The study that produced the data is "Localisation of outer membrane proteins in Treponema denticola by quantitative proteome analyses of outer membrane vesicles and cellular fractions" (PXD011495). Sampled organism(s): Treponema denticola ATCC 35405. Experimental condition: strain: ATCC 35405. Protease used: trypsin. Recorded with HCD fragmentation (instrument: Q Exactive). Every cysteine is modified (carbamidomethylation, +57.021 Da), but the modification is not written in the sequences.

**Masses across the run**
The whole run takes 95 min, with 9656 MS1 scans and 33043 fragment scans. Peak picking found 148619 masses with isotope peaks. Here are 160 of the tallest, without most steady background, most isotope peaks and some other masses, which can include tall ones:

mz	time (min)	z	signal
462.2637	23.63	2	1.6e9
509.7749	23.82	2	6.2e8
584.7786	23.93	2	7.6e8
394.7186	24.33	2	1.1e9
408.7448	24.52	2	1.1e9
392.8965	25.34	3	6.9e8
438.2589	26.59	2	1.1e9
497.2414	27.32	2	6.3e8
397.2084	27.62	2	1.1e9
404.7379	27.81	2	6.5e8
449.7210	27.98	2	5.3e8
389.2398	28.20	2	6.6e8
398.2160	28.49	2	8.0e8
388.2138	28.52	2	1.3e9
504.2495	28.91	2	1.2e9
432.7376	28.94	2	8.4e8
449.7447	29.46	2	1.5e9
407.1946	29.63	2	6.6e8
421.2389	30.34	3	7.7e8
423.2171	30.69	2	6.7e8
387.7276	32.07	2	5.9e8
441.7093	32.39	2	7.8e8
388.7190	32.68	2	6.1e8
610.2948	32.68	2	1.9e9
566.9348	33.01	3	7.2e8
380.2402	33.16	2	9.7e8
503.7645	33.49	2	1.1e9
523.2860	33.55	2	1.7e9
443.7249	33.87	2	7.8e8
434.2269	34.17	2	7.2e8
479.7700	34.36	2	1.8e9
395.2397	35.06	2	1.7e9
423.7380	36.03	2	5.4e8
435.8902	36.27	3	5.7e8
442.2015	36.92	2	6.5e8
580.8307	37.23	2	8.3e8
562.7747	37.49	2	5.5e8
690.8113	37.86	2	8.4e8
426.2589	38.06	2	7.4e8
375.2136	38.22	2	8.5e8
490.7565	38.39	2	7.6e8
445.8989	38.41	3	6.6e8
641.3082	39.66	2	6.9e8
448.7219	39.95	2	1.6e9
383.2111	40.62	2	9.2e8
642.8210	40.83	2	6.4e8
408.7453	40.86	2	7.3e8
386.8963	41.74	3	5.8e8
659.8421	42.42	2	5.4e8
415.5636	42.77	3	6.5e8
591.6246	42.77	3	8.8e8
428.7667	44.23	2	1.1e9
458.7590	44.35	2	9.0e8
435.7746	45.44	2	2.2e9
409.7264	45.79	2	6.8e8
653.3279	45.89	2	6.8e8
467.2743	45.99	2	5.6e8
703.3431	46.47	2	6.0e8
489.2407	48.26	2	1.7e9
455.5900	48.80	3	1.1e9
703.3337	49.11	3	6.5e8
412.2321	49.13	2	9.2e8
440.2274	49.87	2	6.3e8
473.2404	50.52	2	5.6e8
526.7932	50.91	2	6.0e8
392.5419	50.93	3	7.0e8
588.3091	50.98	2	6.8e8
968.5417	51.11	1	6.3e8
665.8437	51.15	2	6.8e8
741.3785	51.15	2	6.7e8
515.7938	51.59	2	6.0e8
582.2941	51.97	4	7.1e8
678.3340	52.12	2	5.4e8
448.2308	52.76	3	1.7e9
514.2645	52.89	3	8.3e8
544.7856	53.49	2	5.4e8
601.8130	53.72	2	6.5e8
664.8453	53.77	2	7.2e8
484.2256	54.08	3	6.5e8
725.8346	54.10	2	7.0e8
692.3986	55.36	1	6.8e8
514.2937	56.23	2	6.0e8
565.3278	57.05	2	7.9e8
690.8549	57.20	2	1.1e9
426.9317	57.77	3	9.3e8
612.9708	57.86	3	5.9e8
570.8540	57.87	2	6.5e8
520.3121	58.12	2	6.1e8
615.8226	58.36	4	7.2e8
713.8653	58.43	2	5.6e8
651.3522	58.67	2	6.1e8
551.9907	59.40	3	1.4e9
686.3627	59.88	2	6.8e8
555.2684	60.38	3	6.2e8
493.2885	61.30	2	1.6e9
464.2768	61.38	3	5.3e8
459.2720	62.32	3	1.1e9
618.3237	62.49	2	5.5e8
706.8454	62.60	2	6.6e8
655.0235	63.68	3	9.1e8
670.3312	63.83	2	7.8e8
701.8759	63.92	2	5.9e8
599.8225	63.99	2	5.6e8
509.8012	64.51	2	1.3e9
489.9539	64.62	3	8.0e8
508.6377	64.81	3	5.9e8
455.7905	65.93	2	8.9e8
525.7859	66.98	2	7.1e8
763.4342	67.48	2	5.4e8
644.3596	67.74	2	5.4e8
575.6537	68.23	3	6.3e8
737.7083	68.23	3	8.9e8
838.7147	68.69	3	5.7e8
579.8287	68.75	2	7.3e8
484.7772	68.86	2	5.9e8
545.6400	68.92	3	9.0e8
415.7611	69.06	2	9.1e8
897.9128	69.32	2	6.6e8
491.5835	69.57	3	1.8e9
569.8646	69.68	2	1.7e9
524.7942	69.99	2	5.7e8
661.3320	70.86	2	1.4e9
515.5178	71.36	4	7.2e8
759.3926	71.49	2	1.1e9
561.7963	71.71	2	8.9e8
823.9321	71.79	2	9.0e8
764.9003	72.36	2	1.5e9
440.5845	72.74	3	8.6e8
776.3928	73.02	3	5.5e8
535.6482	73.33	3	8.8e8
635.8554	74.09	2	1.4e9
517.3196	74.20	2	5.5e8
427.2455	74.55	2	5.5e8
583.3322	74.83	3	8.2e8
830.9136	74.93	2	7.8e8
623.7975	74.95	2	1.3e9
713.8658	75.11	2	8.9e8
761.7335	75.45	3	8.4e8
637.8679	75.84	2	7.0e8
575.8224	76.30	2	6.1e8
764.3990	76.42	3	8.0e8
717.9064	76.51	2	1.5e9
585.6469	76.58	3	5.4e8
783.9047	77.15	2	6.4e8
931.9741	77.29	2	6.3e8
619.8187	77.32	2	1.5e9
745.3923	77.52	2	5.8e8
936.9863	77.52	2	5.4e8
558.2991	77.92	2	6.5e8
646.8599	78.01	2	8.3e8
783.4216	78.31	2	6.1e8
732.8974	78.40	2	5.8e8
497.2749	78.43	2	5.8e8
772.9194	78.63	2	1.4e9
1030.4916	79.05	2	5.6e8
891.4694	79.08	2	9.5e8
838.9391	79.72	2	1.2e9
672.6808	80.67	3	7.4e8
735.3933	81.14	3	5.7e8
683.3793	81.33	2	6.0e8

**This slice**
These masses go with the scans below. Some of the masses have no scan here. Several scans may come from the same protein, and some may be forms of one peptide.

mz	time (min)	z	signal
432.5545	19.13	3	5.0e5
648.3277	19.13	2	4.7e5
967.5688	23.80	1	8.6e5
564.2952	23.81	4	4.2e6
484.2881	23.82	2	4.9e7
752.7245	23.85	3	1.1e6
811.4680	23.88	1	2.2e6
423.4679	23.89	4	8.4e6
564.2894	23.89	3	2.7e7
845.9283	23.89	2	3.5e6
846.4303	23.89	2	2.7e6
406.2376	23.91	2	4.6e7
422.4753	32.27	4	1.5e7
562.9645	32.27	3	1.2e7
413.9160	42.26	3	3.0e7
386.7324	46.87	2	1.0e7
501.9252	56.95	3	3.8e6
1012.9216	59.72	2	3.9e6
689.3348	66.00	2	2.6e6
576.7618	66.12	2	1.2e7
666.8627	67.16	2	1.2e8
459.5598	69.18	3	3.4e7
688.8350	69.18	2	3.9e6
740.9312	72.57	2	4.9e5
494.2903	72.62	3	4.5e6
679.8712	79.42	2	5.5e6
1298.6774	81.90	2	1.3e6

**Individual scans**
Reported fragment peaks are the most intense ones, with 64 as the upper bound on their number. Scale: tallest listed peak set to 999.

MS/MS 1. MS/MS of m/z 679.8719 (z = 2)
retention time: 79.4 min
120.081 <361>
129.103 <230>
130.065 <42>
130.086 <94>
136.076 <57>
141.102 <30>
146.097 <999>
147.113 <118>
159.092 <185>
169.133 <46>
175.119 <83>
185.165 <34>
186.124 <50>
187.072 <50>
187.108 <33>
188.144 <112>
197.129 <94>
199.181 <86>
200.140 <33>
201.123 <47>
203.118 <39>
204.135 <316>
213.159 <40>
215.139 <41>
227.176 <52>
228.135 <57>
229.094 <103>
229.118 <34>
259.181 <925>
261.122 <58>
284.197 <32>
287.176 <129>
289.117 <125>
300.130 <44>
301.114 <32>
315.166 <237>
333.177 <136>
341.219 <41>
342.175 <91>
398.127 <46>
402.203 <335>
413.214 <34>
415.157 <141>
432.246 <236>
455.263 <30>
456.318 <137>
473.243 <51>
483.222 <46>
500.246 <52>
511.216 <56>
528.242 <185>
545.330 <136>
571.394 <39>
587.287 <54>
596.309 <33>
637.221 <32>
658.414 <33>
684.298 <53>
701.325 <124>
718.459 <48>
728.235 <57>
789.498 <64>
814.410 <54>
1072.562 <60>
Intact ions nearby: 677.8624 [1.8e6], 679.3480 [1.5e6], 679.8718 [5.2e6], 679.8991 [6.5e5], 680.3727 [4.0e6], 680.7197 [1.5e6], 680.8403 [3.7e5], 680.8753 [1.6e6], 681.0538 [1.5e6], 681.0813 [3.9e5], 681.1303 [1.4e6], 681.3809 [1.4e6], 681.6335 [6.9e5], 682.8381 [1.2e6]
Peptide: (+26)-LFDANNIIVEGK 90%
Protein: OmpA family protein (TDE_1663, Q73M47)
What each peak is:
147.113: y1
204.135: y2
333.177: y3
432.246: y4
545.330: y5
658.414: y6
1072.562: y10
287.176: b2
402.203: b3
473.243: b4
587.287: b5
701.325: b6
814.410: b7
129.103: y1-H2O
130.086: y1-NH3
186.124: y2-H2O
187.108: y2-NH3
315.166: y3-H2O
684.298: b6-NH3
259.181: a2
185.165: int(IV-CO)
187.072: int(DA)
199.181: int(II-CO)
200.140: int(NI-CO)
201.123: int(VE-CO)
213.159: int(IV)
227.176: int(II)
228.135: int(NI)
229.094: int(NN)
229.118: int(VE)
300.130: int(ANN)
301.114: int(DAN)
341.219: int(NII)
342.175: int(NNI)
413.214: int(ANNI)
415.157: int(DANN)
455.263: int(NNII)
120.081: imm F

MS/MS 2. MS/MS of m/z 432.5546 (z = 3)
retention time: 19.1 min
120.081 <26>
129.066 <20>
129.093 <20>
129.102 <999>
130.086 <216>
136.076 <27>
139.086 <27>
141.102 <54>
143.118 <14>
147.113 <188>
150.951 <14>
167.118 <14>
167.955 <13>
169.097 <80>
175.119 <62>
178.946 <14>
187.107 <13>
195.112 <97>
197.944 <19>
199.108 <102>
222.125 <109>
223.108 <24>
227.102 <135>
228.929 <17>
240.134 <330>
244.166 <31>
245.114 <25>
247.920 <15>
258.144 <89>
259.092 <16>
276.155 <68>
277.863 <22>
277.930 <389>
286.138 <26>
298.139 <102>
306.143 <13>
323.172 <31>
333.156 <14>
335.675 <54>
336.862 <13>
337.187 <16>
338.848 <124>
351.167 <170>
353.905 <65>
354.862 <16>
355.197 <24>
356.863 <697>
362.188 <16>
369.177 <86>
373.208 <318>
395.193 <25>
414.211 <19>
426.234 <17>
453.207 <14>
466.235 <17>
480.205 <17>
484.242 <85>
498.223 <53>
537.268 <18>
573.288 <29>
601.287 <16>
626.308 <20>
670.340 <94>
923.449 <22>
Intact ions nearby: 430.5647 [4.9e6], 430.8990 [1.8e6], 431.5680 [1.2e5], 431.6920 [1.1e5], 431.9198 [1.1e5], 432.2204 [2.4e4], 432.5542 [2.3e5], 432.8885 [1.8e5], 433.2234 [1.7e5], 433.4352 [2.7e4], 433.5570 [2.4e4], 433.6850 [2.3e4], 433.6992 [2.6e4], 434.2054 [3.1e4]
Peptide: (pyro)-QKEEKPAEPEK 99%
Protein: OmpA family protein (TDE_1663, Q73M47)
What each peak is:
147.113: y1
276.155: y2
373.208: y3
187.107: y3 2+
573.288: y5
670.340: y6
335.675: y6 2+
240.134: b2
369.177: b3
498.223: b4
626.308: b5
362.188: b6 2+
923.449: b8
129.102: y1-H2O
130.086: y1-NH3
258.144: y2-H2O
355.197: y3-H2O
484.242: y4-H2O
222.125: b2-H2O
223.108: b2-NH3
351.167: b3-H2O
480.205: b4-H2O
298.139: int(PAE)
395.193: int(PAEP)
426.234: int(EKPA)

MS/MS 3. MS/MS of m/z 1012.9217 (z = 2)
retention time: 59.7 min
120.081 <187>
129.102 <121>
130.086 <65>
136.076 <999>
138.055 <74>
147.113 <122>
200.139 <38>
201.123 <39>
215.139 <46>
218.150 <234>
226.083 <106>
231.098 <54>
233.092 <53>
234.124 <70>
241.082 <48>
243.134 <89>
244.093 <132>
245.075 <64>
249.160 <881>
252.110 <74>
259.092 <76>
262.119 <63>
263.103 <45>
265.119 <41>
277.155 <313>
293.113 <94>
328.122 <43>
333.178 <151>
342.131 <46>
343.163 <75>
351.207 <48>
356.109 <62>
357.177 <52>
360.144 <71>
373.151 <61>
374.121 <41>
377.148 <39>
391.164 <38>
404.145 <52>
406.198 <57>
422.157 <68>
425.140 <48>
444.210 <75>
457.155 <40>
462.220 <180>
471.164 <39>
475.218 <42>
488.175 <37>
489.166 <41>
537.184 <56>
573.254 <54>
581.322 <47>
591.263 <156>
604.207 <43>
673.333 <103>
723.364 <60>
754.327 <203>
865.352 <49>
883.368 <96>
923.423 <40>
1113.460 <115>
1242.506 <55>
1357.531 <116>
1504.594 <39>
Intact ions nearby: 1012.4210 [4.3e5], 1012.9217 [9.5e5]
Peptide: YLENFDETEEYEEDAK isolated at M+1 99%
Protein: HTH OST-type domain-containing protein (TDE_2536, Q73JX7)
What each peak is:
147.113: y1
218.150: y2
333.178: y3
462.220: y4
591.263: y5
754.327: y6
883.368: y7
1113.460: y9
1242.506: y10
1357.531: y11
1504.594: y12
277.155: b2
406.198: b3
129.102: y1-H2O
130.086: y1-NH3
200.139: y2-H2O
201.123: y2-NH3
444.210: y4-H2O
573.254: y5-H2O
865.352: y7-H2O
249.160: a2
215.139: int(LE-CO)
226.083: int(EN-H2O)
231.098: int(ET)
234.124: int(NF-CO)
241.082: int(EE-H2O)
243.134: int(LE)
244.093: int(EN)
259.092: int(EE)
262.119: int(NF)
263.103: int(FD)
265.119: int(EY-CO)
293.113: int(EY)
342.131: int(ETE-H2O)
356.109: int(EED-H2O)
357.177: int(LEN)
360.144: int(ETE)
373.151: int(ENF-H2O)
374.121: int(EED)
377.148: int(NFD)
391.164: int(ENF)
404.145: int(EEY-H2O)
422.157: int(EEY)
537.184: int(YEED)
120.081: imm F
136.076: imm Y

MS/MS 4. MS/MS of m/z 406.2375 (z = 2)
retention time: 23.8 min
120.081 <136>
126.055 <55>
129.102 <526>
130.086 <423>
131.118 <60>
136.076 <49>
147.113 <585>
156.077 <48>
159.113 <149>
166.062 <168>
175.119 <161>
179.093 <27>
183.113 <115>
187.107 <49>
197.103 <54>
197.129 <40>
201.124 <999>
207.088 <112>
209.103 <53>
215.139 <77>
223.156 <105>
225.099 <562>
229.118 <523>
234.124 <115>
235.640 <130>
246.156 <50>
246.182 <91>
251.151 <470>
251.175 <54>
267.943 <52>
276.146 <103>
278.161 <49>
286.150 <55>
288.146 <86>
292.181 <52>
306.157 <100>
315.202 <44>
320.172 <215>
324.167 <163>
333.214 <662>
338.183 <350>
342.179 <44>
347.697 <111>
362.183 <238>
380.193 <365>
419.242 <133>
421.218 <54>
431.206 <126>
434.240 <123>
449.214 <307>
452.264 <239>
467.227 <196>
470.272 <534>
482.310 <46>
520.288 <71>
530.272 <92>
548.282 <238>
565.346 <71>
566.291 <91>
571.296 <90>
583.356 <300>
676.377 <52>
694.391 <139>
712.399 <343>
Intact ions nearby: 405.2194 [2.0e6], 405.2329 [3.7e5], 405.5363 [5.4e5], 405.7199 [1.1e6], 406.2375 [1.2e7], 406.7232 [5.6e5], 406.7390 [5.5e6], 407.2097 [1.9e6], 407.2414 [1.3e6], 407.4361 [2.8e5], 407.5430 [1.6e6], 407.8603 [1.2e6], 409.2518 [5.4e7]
Peptide: VEIHSVK 99%
Protein: OmpA family protein (TDE_1663, Q73M47)
What each peak is:
147.113: y1
246.182: y2
333.214: y3
470.272: y4
235.640: y4 2+
583.356: y5
292.181: y5 2+
712.399: y6
229.118: b2
566.291: b5
129.102: y1-H2O
130.086: y1-NH3
315.202: y3-H2O
452.264: y4-H2O
565.346: y5-H2O
694.391: y6-H2O
347.697: y6-H2O 2+
548.282: b5-H2O
201.124: a2
159.113: int(SV-CO)
187.107: int(SV)
197.103: int(HS-CO)
207.088: int(HS-H2O)
223.156: int(IH-CO)
225.099: int(HS)
251.151: int(IH)
306.157: int(HSV-H2O)
320.172: int(IHS-H2O)
324.167: int(HSV)
338.183: int(IHS)
362.183: int(EIH-H2O)
380.193: int(EIH)
467.227: int(EIHS)

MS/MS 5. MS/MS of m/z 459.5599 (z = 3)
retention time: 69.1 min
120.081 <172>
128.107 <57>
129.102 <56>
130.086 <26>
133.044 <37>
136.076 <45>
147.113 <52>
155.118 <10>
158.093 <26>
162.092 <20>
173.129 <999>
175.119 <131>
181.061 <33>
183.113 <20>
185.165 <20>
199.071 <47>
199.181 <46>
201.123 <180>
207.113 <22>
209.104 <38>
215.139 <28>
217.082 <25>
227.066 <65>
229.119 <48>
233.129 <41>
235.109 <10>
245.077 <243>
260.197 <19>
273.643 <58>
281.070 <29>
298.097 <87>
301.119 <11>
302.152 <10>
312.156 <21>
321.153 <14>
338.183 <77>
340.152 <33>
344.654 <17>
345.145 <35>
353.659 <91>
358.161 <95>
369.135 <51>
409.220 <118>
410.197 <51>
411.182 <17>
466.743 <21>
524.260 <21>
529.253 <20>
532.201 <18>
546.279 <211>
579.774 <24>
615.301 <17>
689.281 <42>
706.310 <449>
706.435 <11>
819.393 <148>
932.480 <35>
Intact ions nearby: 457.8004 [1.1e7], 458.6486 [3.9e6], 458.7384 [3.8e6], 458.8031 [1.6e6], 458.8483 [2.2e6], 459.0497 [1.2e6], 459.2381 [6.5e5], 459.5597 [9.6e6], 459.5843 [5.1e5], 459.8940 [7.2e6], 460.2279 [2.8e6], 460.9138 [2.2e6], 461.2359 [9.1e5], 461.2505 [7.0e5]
Peptide: SLEDLICHAYR 99%
Protein: HTH OST-type domain-containing protein (TDE_2536, Q73JX7)
What each peak is:
175.119: y1
338.183: y2
409.220: y3
546.279: y4
273.643: y4 2+
706.310: y5
353.659: y5 2+
819.393: y6
410.197: y6 2+
932.480: y7
466.743: y7 2+
524.260: y8 2+
201.123: b2
158.093: y1-NH3
321.153: y2-NH3
529.253: y4-NH3
689.281: y5-NH3
345.145: y5-NH3 2+
579.774: y9-H2O 2+
183.113: b2-H2O
312.156: b3-H2O
173.129: a2
207.113: int(AY-CO)
209.104: int(HA)
217.082: int(ED-CO)
227.066: int(ED-H2O)
229.119: int(DL)
235.109: int(AY)
245.077: int(ED)
298.097: int(CH)
340.152: int(LED-H2O)
358.161: int(LED)
369.135: int(CHA)
411.182: int(ICH)
532.201: int(CHAY)
133.044: imm C(cam)
136.076: imm Y

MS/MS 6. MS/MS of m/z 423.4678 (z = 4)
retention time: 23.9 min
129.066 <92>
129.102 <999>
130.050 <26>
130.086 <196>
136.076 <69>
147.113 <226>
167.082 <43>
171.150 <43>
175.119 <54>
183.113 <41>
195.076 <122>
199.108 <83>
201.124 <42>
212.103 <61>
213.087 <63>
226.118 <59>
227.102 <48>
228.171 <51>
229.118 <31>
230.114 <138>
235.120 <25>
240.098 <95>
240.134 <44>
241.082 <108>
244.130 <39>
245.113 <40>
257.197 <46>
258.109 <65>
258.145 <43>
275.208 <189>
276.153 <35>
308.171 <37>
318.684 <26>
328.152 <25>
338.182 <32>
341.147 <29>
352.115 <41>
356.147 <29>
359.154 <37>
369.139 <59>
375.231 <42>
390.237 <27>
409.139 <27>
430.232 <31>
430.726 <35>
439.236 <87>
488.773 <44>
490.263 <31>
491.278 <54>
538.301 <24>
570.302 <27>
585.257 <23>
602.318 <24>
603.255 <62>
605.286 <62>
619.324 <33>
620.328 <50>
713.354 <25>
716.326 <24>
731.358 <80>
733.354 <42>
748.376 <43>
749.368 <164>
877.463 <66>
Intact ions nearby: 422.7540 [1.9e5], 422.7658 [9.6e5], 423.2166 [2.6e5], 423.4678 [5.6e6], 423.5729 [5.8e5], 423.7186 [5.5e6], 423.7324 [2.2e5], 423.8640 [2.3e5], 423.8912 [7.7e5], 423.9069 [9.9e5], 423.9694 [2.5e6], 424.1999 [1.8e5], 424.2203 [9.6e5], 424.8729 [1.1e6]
Peptide: TQEQEVVKEETDKK 99%
Protein: OmpA family protein (TDE_1663, Q73M47)
What each peak is:
147.113: y1
275.208: y2
390.237: y3
491.278: y4
620.328: y5
749.368: y6
877.463: y7
439.236: y7 2+
488.773: y8 2+
538.301: y9 2+
230.114: b2
359.154: b3
129.102: y1-H2O
130.086: y1-NH3
257.197: y2-H2O
602.318: y5-H2O
731.358: y6-H2O
430.232: y7-H2O 2+
430.726: y7-NH3 2+
212.103: b2-H2O
213.087: b2-NH3
341.147: b3-H2O

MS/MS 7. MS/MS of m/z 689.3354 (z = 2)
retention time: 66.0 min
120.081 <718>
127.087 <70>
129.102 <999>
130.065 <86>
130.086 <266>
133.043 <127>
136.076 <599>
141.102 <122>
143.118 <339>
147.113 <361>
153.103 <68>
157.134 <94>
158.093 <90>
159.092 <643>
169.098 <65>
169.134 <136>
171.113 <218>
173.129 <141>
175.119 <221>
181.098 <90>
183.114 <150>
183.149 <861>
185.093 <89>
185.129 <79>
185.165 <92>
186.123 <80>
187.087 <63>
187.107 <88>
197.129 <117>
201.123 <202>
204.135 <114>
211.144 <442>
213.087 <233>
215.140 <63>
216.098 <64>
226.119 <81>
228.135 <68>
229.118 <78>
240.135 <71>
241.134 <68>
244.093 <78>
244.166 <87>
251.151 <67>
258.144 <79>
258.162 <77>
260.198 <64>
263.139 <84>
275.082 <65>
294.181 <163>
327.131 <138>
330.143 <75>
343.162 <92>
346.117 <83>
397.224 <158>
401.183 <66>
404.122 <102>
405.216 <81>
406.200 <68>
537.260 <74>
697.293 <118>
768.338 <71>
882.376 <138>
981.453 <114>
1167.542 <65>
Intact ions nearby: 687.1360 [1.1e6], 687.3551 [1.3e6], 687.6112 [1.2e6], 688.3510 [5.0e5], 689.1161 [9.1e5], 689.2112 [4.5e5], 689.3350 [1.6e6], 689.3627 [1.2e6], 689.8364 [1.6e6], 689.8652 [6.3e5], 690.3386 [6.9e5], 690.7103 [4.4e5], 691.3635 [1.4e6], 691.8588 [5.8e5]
Peptide: PLWVNACNEFK 99%
Protein: HTH OST-type domain-containing protein (TDE_2536, Q73JX7)
What each peak is:
147.113: y1
294.181: y2
537.260: y4
697.293: y5
768.338: y6
882.376: y7
981.453: y8
1167.542: y9
211.144: b2
397.224: b3
129.102: y1-H2O
130.086: y1-NH3
405.216: y3-H2O
406.200: y3-NH3
183.149: a2
216.098: int(NE-CO)
244.093: int(NE)
275.082: int(CN)
346.117: int(NAC)
404.122: int(CNE)
120.081: imm F
133.043: imm C(cam)
159.092: imm W

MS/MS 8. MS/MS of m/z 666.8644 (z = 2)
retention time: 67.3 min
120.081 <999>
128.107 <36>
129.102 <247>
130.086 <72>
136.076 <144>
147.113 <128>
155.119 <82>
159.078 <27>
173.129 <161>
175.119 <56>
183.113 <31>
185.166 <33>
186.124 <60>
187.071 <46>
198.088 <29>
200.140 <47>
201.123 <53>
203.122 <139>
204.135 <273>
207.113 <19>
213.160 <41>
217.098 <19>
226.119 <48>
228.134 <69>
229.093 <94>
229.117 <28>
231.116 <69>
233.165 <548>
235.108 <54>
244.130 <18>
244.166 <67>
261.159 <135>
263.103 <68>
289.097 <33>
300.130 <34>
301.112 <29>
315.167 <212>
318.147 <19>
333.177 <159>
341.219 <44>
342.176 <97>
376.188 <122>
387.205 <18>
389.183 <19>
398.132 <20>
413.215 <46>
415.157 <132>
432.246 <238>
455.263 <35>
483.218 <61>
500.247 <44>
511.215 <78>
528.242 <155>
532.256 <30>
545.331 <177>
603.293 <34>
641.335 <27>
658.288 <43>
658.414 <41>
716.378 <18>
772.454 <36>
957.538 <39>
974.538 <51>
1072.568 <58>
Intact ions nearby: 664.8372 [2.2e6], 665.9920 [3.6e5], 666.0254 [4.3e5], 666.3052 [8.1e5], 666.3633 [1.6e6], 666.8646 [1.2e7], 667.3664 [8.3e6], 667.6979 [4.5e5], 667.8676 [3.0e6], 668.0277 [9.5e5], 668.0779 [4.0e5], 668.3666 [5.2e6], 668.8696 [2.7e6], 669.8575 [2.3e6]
Relative to scan 1, the neutral mass is about 26.01 Da lighter. Recurring here: that scan's y1, y2, y3, y4, y5, y6 and y10. Moved by the same mass: that scan's b2 to 261.159, b3 to 376.188.
Peptide: LFDANNIIVEGK 99%
Protein: OmpA family protein (TDE_1663, Q73M47)
What each peak is:
147.113: y1
204.135: y2
333.177: y3
432.246: y4
545.331: y5
658.414: y6
772.454: y7
957.538: y9
1072.568: y10
261.159: b2
376.188: b3
129.102: y1-H2O
130.086: y1-NH3
186.124: y2-H2O
315.167: y3-H2O
658.288: b6-NH3
233.165: a2
159.078: int(DA-CO)
185.166: int(IV-CO)
187.071: int(DA)
200.140: int(NI-CO)
201.123: int(VE-CO)
213.160: int(IV)
228.134: int(NI)
229.093: int(NN)
229.117: int(VE)
235.108: int(FD-CO)
263.103: int(FD)
300.130: int(ANN)
301.112: int(DAN)
341.219: int(NII)
342.176: int(NNI)
413.215: int(ANNI)
415.157: int(DANN)
455.263: int(NNII)
120.081: imm F

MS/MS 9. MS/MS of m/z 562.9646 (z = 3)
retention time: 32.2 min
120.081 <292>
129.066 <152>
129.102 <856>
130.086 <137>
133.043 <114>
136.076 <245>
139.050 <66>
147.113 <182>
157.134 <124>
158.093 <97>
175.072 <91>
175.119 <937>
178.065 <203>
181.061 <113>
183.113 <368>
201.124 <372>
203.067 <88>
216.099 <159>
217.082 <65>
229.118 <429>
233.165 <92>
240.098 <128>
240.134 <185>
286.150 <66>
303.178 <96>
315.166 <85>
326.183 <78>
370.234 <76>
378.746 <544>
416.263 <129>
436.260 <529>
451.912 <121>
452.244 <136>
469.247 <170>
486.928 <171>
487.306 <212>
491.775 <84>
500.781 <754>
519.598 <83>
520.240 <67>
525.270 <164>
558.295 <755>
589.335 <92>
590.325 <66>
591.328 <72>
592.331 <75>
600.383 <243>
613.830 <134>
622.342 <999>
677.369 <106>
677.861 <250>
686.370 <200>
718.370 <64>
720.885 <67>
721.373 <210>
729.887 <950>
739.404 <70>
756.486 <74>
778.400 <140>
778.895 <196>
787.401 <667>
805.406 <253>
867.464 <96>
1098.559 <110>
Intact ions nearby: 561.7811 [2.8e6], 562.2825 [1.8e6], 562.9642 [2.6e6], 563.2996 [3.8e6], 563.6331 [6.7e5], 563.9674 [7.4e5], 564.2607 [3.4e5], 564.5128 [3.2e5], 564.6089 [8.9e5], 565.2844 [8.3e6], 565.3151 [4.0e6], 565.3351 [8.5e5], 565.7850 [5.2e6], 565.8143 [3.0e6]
Peptide: LDSQKDEDRIALQR 99%
Protein: OmpA family protein (TDE_1663, Q73M47)
What each peak is:
175.119: y1
303.178: y2
416.263: y3
600.383: y5
756.486: y6
378.746: y6 2+
436.260: y7 2+
500.781: y8 2+
558.295: y9 2+
622.342: y10 2+
686.370: y11 2+
729.887: y12 2+
486.928: y12 3+
787.401: y13 2+
525.270: y13 3+
229.118: b2
158.093: y1-NH3
286.150: y2-NH3
370.234: y6-NH3 2+
491.775: y8-H2O 2+
1098.559: y9-NH3
613.830: y10-NH3 2+
677.369: y11-H2O 2+
677.861: y11-NH3 2+
720.885: y12-H2O 2+
721.373: y12-NH3 2+
778.400: y13-H2O 2+
778.895: y13-NH3 2+
201.124: a2
175.072: int(DS-CO)
203.067: int(DS)
216.099: int(SQ)

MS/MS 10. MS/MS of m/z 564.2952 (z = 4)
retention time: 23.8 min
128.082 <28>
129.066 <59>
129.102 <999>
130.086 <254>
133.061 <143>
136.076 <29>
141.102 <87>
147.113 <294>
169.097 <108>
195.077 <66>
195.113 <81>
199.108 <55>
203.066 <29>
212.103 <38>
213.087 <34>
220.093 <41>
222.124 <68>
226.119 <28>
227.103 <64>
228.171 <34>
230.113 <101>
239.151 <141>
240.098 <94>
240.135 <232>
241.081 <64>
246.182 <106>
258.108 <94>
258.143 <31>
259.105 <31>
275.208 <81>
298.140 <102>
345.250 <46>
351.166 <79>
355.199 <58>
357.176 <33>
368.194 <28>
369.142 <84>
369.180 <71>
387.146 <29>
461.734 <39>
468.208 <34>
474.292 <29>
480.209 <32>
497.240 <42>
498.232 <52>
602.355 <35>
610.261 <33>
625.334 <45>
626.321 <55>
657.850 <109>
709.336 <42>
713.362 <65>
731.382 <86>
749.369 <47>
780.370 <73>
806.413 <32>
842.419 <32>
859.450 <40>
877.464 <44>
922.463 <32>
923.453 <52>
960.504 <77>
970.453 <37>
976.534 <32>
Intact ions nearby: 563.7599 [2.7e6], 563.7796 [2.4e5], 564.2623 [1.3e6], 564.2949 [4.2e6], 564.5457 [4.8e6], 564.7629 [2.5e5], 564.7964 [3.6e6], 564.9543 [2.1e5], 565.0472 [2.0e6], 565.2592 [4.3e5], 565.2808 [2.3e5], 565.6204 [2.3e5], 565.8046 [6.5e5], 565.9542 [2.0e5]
Peptide: QKEEKPAEPEKTQEQEVVK 99%
Protein: OmpA family protein (TDE_1663, Q73M47)
What each peak is:
147.113: y1
246.182: y2
345.250: y3
474.292: y4
602.355: y5
859.450: y7
960.504: y8
657.850: y11 2+
806.413: y14 2+
129.102: y1-H2O
130.086: y1-NH3
228.171: y2-H2O
842.419: y7-NH3
713.362: y12-H2O 2+
749.369: y13-NH3 2+
239.151: b2-H2O
240.135: b2-NH3
368.194: b3-H2O
369.180: b3-NH3
497.240: b4-H2O
625.334: b5-H2O
626.321: b5-NH3
922.463: b8-H2O
923.453: b8-NH3
461.734: b8-H2O 2+
298.140: int(PAE)
355.199: int(EKP)
357.176: int(QEV)

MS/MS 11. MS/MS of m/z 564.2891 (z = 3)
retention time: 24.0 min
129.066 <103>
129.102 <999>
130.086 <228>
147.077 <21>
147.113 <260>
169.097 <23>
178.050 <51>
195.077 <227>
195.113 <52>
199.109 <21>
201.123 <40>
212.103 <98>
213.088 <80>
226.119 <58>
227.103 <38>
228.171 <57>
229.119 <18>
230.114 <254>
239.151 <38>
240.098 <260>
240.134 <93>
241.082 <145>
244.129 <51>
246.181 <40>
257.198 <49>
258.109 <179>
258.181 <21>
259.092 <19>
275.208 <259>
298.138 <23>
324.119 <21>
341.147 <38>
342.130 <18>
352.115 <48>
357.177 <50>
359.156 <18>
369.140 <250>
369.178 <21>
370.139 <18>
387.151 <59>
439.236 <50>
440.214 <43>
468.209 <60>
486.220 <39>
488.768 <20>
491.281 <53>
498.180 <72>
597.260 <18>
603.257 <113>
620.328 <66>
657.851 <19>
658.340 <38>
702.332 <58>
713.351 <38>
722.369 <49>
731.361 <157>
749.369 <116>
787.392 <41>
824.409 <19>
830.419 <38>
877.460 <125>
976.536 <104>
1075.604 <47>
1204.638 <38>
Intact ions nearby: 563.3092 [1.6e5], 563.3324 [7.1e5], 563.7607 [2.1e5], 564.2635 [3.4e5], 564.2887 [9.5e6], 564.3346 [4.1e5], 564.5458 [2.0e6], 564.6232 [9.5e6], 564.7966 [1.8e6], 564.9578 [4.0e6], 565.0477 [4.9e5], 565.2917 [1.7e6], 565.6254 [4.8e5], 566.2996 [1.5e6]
Same neutral mass as scan 6, in a different charge state and at about the same time. Recurring here: that scan's y1, y2, y4, y5, y6, y7, y7 2+ and y8 2+.
Peptide: TQEQEVVKEETDKK 99%
Protein: OmpA family protein (TDE_1663, Q73M47)
What each peak is:
147.113: y1
275.208: y2
491.281: y4
620.328: y5
749.369: y6
877.460: y7
439.236: y7 2+
976.536: y8
488.768: y8 2+
1075.604: y9
1204.638: y10
731.361: y12 2+
230.114: b2
359.156: b3
129.102: y1-H2O
130.086: y1-NH3
257.198: y2-H2O
258.181: y2-NH3
657.851: y11-H2O 2+
658.340: y11-NH3 2+
722.369: y12-H2O 2+
212.103: b2-H2O
213.088: b2-NH3
341.147: b3-H2O
342.130: b3-NH3
357.177: int(QEV)
369.140: int(EQE-H2O)
387.151: int(EQE)
486.220: int(EQEV)

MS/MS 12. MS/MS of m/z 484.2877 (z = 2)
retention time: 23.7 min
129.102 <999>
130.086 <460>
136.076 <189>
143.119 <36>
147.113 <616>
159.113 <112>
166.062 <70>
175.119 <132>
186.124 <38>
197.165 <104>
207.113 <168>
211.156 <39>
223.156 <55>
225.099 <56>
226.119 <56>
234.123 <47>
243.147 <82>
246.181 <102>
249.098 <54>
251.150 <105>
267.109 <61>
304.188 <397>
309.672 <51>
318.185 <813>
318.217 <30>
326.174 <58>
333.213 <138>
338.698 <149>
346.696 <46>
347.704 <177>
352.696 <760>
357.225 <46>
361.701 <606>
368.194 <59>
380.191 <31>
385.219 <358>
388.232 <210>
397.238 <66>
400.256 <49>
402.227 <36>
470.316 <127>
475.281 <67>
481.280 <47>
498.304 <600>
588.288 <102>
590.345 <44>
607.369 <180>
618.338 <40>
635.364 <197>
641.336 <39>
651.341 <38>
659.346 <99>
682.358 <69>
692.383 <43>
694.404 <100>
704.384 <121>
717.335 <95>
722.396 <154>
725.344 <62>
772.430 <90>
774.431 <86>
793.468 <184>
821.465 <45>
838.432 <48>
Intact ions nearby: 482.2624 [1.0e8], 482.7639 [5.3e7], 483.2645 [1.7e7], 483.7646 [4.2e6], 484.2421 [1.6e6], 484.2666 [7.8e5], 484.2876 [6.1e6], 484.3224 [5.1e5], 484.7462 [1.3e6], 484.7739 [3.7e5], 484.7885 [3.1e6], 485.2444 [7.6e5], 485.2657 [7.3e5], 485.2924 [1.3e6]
Relative to scan 4, this peptide measures about 156.10 Da heavier. Shared peaks include that scan's y1, y2 and y3. Moved by the same mass: scan 4's b2 to 385.219 (b3 here), b5 to 722.396 (b6 here).
Peptide: RVEIHSVK 99%
Protein: OmpA family protein (TDE_1663, Q73M47)
What each peak is:
147.113: y1
246.181: y2
333.213: y3
385.219: b3
498.304: b4
635.364: b5
318.185: b5 2+
722.396: b6
361.701: b6 2+
821.465: b7
129.102: y1-H2O
130.086: y1-NH3
368.194: b3-NH3
481.280: b4-NH3
618.338: b5-NH3
309.672: b5-NH3 2+
704.384: b6-H2O
352.696: b6-H2O 2+
402.227: b7-H2O 2+
357.225: a3
607.369: a5
694.404: a6
793.468: a7
475.281: precursor-H2O 2+
223.156: int(IH-CO)
225.099: int(HS)
251.150: int(IH)
380.191: int(EIH)

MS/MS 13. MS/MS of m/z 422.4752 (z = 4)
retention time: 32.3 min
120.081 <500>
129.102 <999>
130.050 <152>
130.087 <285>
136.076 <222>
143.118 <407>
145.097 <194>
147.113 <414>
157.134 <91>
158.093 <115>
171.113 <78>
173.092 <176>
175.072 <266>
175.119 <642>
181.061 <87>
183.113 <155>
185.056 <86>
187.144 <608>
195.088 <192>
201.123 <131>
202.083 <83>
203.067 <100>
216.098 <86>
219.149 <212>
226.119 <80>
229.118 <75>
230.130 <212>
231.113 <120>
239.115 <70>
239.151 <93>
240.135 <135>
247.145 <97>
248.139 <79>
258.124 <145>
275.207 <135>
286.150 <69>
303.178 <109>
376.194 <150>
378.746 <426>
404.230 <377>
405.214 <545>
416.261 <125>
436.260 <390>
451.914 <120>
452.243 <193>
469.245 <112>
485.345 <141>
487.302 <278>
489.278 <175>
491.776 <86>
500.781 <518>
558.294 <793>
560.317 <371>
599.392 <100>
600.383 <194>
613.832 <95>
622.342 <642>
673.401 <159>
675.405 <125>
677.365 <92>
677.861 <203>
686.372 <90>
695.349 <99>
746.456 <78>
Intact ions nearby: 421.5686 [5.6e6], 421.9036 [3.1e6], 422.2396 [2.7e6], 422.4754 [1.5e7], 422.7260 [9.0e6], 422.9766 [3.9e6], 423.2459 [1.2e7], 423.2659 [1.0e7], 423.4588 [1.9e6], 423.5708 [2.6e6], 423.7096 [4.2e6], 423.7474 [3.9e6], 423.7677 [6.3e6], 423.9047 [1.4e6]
Same neutral mass as scan 9, in a different charge state and at about the same time. The peaks in common include scan 9's y3, y5, y6 2+, y7 2+, y8 2+, y9 2+, y10 2+ and y11 2+.
Peptide: LDSQKDEDRIALQR 99%
Protein: OmpA family protein (TDE_1663, Q73M47)
What each peak is:
175.119: y1
303.178: y2
416.261: y3
487.302: y4
600.383: y5
378.746: y6 2+
436.260: y7 2+
500.781: y8 2+
558.294: y9 2+
622.342: y10 2+
686.372: y11 2+
229.118: b2
158.093: y1-NH3
286.150: y2-NH3
491.776: y8-H2O 2+
613.832: y10-NH3 2+
677.365: y11-H2O 2+
677.861: y11-NH3 2+
201.123: a2

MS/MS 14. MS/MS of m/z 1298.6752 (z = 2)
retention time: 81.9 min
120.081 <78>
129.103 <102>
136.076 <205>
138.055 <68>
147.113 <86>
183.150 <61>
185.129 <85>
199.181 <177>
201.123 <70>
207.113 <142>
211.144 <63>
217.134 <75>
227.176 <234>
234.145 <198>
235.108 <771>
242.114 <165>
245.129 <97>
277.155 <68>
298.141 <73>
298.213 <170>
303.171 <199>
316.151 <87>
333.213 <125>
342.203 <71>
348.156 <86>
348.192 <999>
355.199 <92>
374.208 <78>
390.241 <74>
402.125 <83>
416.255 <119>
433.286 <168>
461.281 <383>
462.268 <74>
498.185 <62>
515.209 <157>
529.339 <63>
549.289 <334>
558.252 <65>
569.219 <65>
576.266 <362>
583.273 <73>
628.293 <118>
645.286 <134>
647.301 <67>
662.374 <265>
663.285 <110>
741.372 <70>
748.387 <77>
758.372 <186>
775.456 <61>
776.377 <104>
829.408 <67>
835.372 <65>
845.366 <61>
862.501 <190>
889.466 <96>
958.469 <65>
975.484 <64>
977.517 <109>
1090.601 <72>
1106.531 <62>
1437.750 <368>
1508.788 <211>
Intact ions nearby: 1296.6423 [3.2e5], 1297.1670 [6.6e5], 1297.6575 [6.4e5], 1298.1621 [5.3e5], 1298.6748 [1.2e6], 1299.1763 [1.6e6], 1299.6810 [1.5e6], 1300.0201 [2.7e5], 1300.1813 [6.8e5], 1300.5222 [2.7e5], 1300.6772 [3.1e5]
Peptide: YAILIDGDNIAPSYLDSIISEVSK 99%
Protein: HTH OST-type domain-containing protein (TDE_2536, Q73JX7)
What each peak is:
147.113: y1
234.145: y2
333.213: y3
549.289: y5
662.374: y6
775.456: y7
977.517: y9
1090.601: y10
1437.750: y13
1508.788: y14
235.108: b2
348.192: b3
461.281: b4
975.484: b9
129.103: y1-H2O
207.113: a2
185.129: int(AI)
199.181: int(IL-CO)
201.123: int(SI)
227.176: int(IL)
277.155: int(YL)
298.141: int(LDS-H2O)
298.213: int(AIL)
316.151: int(LDS)
342.203: int(LID)
348.156: int(PSY)
402.125: int(DGDN)
576.266: int(PSYLD)
136.076: imm Y

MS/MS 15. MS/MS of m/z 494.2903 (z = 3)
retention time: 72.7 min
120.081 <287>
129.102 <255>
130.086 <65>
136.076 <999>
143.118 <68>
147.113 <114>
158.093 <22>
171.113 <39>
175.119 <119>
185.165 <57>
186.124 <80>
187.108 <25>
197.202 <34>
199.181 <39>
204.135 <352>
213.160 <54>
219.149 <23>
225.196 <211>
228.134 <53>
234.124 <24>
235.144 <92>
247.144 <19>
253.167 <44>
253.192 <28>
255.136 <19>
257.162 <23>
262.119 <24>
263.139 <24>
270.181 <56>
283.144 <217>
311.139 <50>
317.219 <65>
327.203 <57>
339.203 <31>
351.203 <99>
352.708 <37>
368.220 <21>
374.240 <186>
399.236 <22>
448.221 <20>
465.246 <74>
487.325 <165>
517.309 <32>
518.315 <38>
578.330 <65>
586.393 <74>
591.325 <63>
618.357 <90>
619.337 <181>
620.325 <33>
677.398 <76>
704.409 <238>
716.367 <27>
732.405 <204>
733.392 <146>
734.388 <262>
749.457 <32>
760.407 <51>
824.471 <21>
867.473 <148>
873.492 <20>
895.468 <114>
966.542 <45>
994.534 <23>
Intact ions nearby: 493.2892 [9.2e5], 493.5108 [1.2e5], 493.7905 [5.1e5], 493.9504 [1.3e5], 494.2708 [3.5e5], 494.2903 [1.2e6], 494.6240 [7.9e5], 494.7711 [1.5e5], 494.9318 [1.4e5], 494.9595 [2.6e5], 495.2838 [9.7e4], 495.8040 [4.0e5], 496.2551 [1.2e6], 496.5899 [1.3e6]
Peptide: LREYGLYVLGIGK 99%
Protein: HTH OST-type domain-containing protein (TDE_2536, Q73JX7)
What each peak is:
147.113: y1
204.135: y2
317.219: y3
374.240: y4
487.325: y5
586.393: y6
749.457: y7
399.236: b3
732.405: b6
895.468: b7
994.534: b8
129.102: y1-H2O
130.086: y1-NH3
186.124: y2-H2O
187.108: y2-NH3
253.167: b2-NH3
704.409: a6
867.473: a7
966.542: a8
228.134: int(GIG)
270.181: int(VLG)
136.076: imm Y

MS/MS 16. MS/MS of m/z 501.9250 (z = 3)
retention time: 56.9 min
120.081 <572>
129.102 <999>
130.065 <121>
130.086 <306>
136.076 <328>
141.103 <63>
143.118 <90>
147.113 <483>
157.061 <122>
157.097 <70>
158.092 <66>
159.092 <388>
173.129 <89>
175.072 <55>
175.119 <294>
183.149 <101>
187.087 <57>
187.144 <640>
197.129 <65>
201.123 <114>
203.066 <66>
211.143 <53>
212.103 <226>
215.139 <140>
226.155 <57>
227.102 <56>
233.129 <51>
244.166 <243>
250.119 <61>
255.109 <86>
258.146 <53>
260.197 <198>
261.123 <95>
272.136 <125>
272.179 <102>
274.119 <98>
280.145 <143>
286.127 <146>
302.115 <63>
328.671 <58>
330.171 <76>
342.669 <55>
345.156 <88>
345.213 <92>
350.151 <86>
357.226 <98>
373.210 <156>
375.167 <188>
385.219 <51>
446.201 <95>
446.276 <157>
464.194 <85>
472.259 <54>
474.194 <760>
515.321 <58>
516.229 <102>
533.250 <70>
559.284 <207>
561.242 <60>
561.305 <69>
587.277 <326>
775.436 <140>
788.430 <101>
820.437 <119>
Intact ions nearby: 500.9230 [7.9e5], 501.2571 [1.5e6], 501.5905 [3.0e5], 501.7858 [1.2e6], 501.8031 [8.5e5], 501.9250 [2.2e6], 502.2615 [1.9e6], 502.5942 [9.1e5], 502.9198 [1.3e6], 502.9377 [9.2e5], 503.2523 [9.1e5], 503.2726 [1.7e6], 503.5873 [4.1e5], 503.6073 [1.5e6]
Peptide: SDDRIPPNYWIK 99%
Protein: HTH OST-type domain-containing protein (TDE_2536, Q73JX7)
What each peak is:
147.113: y1
260.197: y2
446.276: y3
820.437: y6
203.066: b2
474.194: b4
587.277: b5
342.669: b6 2+
129.102: y1-H2O
130.086: y1-NH3
175.072: a2
446.201: a4
559.284: a5
375.167: int(PNY)
385.219: int(DRI)
464.194: int(NYW)
561.242: int(PNYW)
136.076: imm Y
159.092: imm W

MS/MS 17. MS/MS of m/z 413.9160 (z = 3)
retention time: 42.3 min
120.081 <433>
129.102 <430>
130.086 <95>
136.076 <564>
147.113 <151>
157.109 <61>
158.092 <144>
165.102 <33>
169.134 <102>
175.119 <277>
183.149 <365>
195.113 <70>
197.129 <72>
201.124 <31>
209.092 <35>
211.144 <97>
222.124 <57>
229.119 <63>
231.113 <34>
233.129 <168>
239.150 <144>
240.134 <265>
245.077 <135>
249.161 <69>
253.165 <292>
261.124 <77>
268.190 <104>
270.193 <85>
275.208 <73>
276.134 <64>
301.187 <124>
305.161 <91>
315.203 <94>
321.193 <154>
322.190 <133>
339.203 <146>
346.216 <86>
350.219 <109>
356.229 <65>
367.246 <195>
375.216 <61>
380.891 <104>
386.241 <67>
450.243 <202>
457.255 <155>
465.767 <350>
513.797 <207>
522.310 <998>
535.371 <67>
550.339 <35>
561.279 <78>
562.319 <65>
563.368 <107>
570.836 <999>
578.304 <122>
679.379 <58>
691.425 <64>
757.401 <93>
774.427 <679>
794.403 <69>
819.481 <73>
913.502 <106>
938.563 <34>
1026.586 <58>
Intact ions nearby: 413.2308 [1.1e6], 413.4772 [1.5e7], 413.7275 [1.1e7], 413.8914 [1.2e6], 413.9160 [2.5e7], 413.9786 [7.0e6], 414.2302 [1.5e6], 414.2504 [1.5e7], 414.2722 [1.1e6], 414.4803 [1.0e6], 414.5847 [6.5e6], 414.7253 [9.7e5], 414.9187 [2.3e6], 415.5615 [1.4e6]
Peptide: VPIRPVQQFR 99%
Protein: HTH OST-type domain-containing protein (TDE_2536, Q73JX7)
What each peak is:
175.119: y1
322.190: y2
450.243: y3
578.304: y4
774.427: y6
465.767: y7 2+
522.310: y8 2+
570.836: y9 2+
380.891: y9 3+
197.129: b2
563.368: b5
157.109: y1-H2O
158.092: y1-NH3
305.161: y2-NH3
561.279: y4-NH3
757.401: y6-NH3
913.502: y7-NH3
457.255: y7-NH3 2+
1026.586: y8-NH3
513.797: y8-NH3 2+
562.319: y9-NH3 2+
169.134: a2
535.371: a5
183.149: int(PI-CO)
211.144: int(PI)
270.193: int(IR)
276.134: int(QF)
367.246: int(PIR)
691.425: int(PIRPVQ)
120.081: imm F

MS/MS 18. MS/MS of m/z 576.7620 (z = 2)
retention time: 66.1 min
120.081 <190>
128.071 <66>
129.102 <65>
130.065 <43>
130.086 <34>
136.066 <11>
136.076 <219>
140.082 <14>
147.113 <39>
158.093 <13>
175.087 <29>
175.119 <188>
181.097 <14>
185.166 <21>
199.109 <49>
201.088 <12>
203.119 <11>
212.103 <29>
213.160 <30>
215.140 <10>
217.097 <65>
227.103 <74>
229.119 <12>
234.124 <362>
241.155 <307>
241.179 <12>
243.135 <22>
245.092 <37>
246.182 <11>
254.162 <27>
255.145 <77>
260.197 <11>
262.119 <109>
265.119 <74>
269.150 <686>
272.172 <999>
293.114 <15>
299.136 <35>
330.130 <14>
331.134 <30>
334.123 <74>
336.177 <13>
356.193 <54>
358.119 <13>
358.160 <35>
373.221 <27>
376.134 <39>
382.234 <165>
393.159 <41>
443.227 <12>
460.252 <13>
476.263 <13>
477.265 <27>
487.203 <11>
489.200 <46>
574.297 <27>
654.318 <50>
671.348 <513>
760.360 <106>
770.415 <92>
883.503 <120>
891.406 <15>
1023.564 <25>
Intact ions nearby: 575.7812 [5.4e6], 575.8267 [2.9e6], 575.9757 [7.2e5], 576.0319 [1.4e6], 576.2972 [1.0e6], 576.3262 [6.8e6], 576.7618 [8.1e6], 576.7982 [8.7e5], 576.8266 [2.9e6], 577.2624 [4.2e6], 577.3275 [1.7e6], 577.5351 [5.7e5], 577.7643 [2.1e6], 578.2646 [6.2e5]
Peptide: NFMPEFDPR 90%
Protein: HTH OST-type domain-containing protein (TDE_2536, Q73JX7)
What each peak is:
175.119: y1
272.172: y2
760.360: y6
891.406: y7
262.119: b2
393.159: b3
158.093: y1-NH3
254.162: y2-H2O
255.145: y2-NH3
245.092: b2-NH3
376.134: b3-NH3
234.124: a2
489.200: int(PEFD)
120.081: imm F

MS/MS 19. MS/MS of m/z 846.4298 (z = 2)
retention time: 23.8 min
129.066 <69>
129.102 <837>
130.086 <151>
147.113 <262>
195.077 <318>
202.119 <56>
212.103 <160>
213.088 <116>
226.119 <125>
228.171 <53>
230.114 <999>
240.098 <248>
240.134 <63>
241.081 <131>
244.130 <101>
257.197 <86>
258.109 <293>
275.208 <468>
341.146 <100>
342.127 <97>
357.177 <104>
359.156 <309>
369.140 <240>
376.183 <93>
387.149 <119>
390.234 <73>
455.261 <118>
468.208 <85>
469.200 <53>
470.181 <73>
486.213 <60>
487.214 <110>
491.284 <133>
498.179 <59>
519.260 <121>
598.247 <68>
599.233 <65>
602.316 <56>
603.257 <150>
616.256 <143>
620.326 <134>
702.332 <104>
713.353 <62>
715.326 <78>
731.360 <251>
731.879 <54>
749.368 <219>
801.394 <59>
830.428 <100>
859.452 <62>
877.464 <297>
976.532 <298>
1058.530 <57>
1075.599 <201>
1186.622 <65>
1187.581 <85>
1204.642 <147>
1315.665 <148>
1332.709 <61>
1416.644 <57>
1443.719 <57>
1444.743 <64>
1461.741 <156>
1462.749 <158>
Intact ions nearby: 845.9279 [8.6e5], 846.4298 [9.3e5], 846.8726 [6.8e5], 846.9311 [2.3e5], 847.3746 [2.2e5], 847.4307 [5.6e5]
Peptide: TQEQEVVKEETDKK isolated at M+1 99%
Protein: OmpA family protein (TDE_1663, Q73M47)
What each peak is:
147.113: y1
275.208: y2
390.234: y3
491.284: y4
620.326: y5
749.368: y6
877.464: y7
976.532: y8
1075.599: y9
1204.642: y10
1332.709: y11
1461.741: y12
230.114: b2
359.156: b3
487.214: b4
616.256: b5
715.326: b6
1416.644: b12
129.102: y1-H2O
130.086: y1-NH3
257.197: y2-H2O
602.316: y5-H2O
731.360: y6-H2O
859.452: y7-H2O
1186.622: y10-H2O
1315.665: y11-NH3
212.103: b2-H2O
213.088: b2-NH3
341.146: b3-H2O
342.127: b3-NH3
469.200: b4-H2O
598.247: b5-H2O
599.233: b5-NH3
202.119: a2
228.171: int(VK)
240.098: int(QE-H2O)
244.130: int(DK)
258.109: int(QE)
357.177: int(QEV)
369.140: int(EQE-H2O)
387.149: int(EQE)
1462.749: y12 13C

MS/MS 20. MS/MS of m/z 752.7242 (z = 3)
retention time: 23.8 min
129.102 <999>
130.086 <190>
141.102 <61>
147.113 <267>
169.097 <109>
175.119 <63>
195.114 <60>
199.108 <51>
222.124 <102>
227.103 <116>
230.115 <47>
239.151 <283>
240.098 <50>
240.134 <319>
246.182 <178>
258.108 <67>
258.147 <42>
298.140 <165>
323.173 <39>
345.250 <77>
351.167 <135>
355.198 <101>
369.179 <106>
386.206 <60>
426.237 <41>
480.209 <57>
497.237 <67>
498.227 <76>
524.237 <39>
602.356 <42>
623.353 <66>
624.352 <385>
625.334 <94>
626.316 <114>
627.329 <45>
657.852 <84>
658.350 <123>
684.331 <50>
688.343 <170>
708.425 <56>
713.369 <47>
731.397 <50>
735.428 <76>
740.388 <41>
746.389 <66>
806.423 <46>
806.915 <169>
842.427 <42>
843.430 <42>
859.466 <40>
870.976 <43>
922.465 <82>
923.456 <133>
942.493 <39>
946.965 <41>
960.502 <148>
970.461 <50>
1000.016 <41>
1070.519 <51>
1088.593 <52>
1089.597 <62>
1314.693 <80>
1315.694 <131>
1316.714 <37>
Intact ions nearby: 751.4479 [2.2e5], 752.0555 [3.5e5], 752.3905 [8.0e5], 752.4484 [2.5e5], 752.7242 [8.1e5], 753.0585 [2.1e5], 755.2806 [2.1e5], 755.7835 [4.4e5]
Peptide: QKEEKPAEPEKTQEQEVVK isolated at M+2 99%
Protein: OmpA family protein (TDE_1663, Q73M47)
What each peak is:
147.113: y1
246.182: y2
345.250: y3
602.356: y5
731.397: y6
859.466: y7
960.502: y8
1088.593: y9
1314.693: y11
657.852: y11 2+
806.423: y14 2+
386.206: b3
740.388: b6
129.102: y1-H2O
130.086: y1-NH3
842.427: y7-NH3
942.493: y8-H2O
239.151: b2-H2O
240.134: b2-NH3
369.179: b3-NH3
497.237: b4-H2O
498.227: b4-NH3
625.334: b5-H2O
626.316: b5-NH3
922.465: b8-H2O
923.456: b8-NH3
746.389: precursor-NH3 3+
141.102: int(PA-CO)
169.097: int(PA)
199.108: int(EP-CO)
227.103: int(EP)
230.115: int(TQ)
240.098: int(QE-H2O)
258.108: int(QE)
258.147: int(KE)
298.140: int(PAE)
355.198: int(EKP)
426.237: int(EKPA)
524.237: int(PAEPE)
658.350: y11 2+ 13C
843.430: y7-NH3 13C
1089.597: y9 13C
1315.694: y11 13C

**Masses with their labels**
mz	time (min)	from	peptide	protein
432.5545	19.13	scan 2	(pyro)-QKEEKPAEPEK	OmpA family protein (Q73M47)
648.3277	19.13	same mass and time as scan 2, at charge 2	(pyro)-QKEEKPAEPEK	OmpA family protein (Q73M47)
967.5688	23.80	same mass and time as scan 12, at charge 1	RVEIHSVK	OmpA family protein (Q73M47)
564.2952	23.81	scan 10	QKEEKPAEPEKTQEQEVVK	OmpA family protein (Q73M47)
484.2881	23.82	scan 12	RVEIHSVK	OmpA family protein (Q73M47)
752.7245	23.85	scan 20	QKEEKPAEPEKTQEQEVVK isolated at M+2	OmpA family protein (Q73M47)
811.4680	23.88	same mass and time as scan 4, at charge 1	VEIHSVK	OmpA family protein (Q73M47)
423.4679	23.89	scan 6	TQEQEVVKEETDKK	OmpA family protein (Q73M47)
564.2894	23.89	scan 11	TQEQEVVKEETDKK	OmpA family protein (Q73M47)
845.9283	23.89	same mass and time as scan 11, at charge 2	TQEQEVVKEETDKK	OmpA family protein (Q73M47)
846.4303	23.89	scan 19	TQEQEVVKEETDKK isolated at M+1	OmpA family protein (Q73M47)
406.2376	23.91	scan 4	VEIHSVK	OmpA family protein (Q73M47)
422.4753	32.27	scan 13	LDSQKDEDRIALQR	OmpA family protein (Q73M47)
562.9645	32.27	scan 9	LDSQKDEDRIALQR	OmpA family protein (Q73M47)
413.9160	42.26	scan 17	VPIRPVQQFR	HTH OST-type domain-containing protein (Q73JX7)
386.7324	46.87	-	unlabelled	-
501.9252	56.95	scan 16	SDDRIPPNYWIK	HTH OST-type domain-containing protein (Q73JX7)
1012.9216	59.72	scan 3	YLENFDETEEYEEDAK isolated at M+1	HTH OST-type domain-containing protein (Q73JX7)
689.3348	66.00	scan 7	PLWVNACNEFK	HTH OST-type domain-containing protein (Q73JX7)
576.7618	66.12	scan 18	NFMPEFDPR	HTH OST-type domain-containing protein (Q73JX7)
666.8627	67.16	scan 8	LFDANNIIVEGK	OmpA family protein (Q73M47)
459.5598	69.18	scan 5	SLEDLICHAYR	HTH OST-type domain-containing protein (Q73JX7)
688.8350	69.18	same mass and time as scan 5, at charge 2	SLEDLICHAYR	HTH OST-type domain-containing protein (Q73JX7)
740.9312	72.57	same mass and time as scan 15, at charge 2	LREYGLYVLGIGK	HTH OST-type domain-containing protein (Q73JX7)
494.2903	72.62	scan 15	LREYGLYVLGIGK	HTH OST-type domain-containing protein (Q73JX7)
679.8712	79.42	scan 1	(+26)-LFDANNIIVEGK	OmpA family protein (Q73M47)
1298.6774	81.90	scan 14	YAILIDGDNIAPSYLDSIISEVSK	HTH OST-type domain-containing protein (Q73JX7)

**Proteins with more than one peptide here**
- Scans 1, 2, 4, 6, 8, 9, 10, 11, 12, 13, 19 and 20: 7 peptides of OmpA family protein (TDE_1663, Q73M47). These scans cover residues 25-49, 103-116, 129-140 and 160-167 of its 167 residues.
- Scans 3, 5, 7, 14, 15, 16, 17 and 18: 8 peptides of HTH OST-type domain-containing protein (TDE_2536, Q73JX7). These scans cover residues 5-28, 56-65, 108-120, 125-151, 158-168, 189-197 and 219-230 of its 313 residues.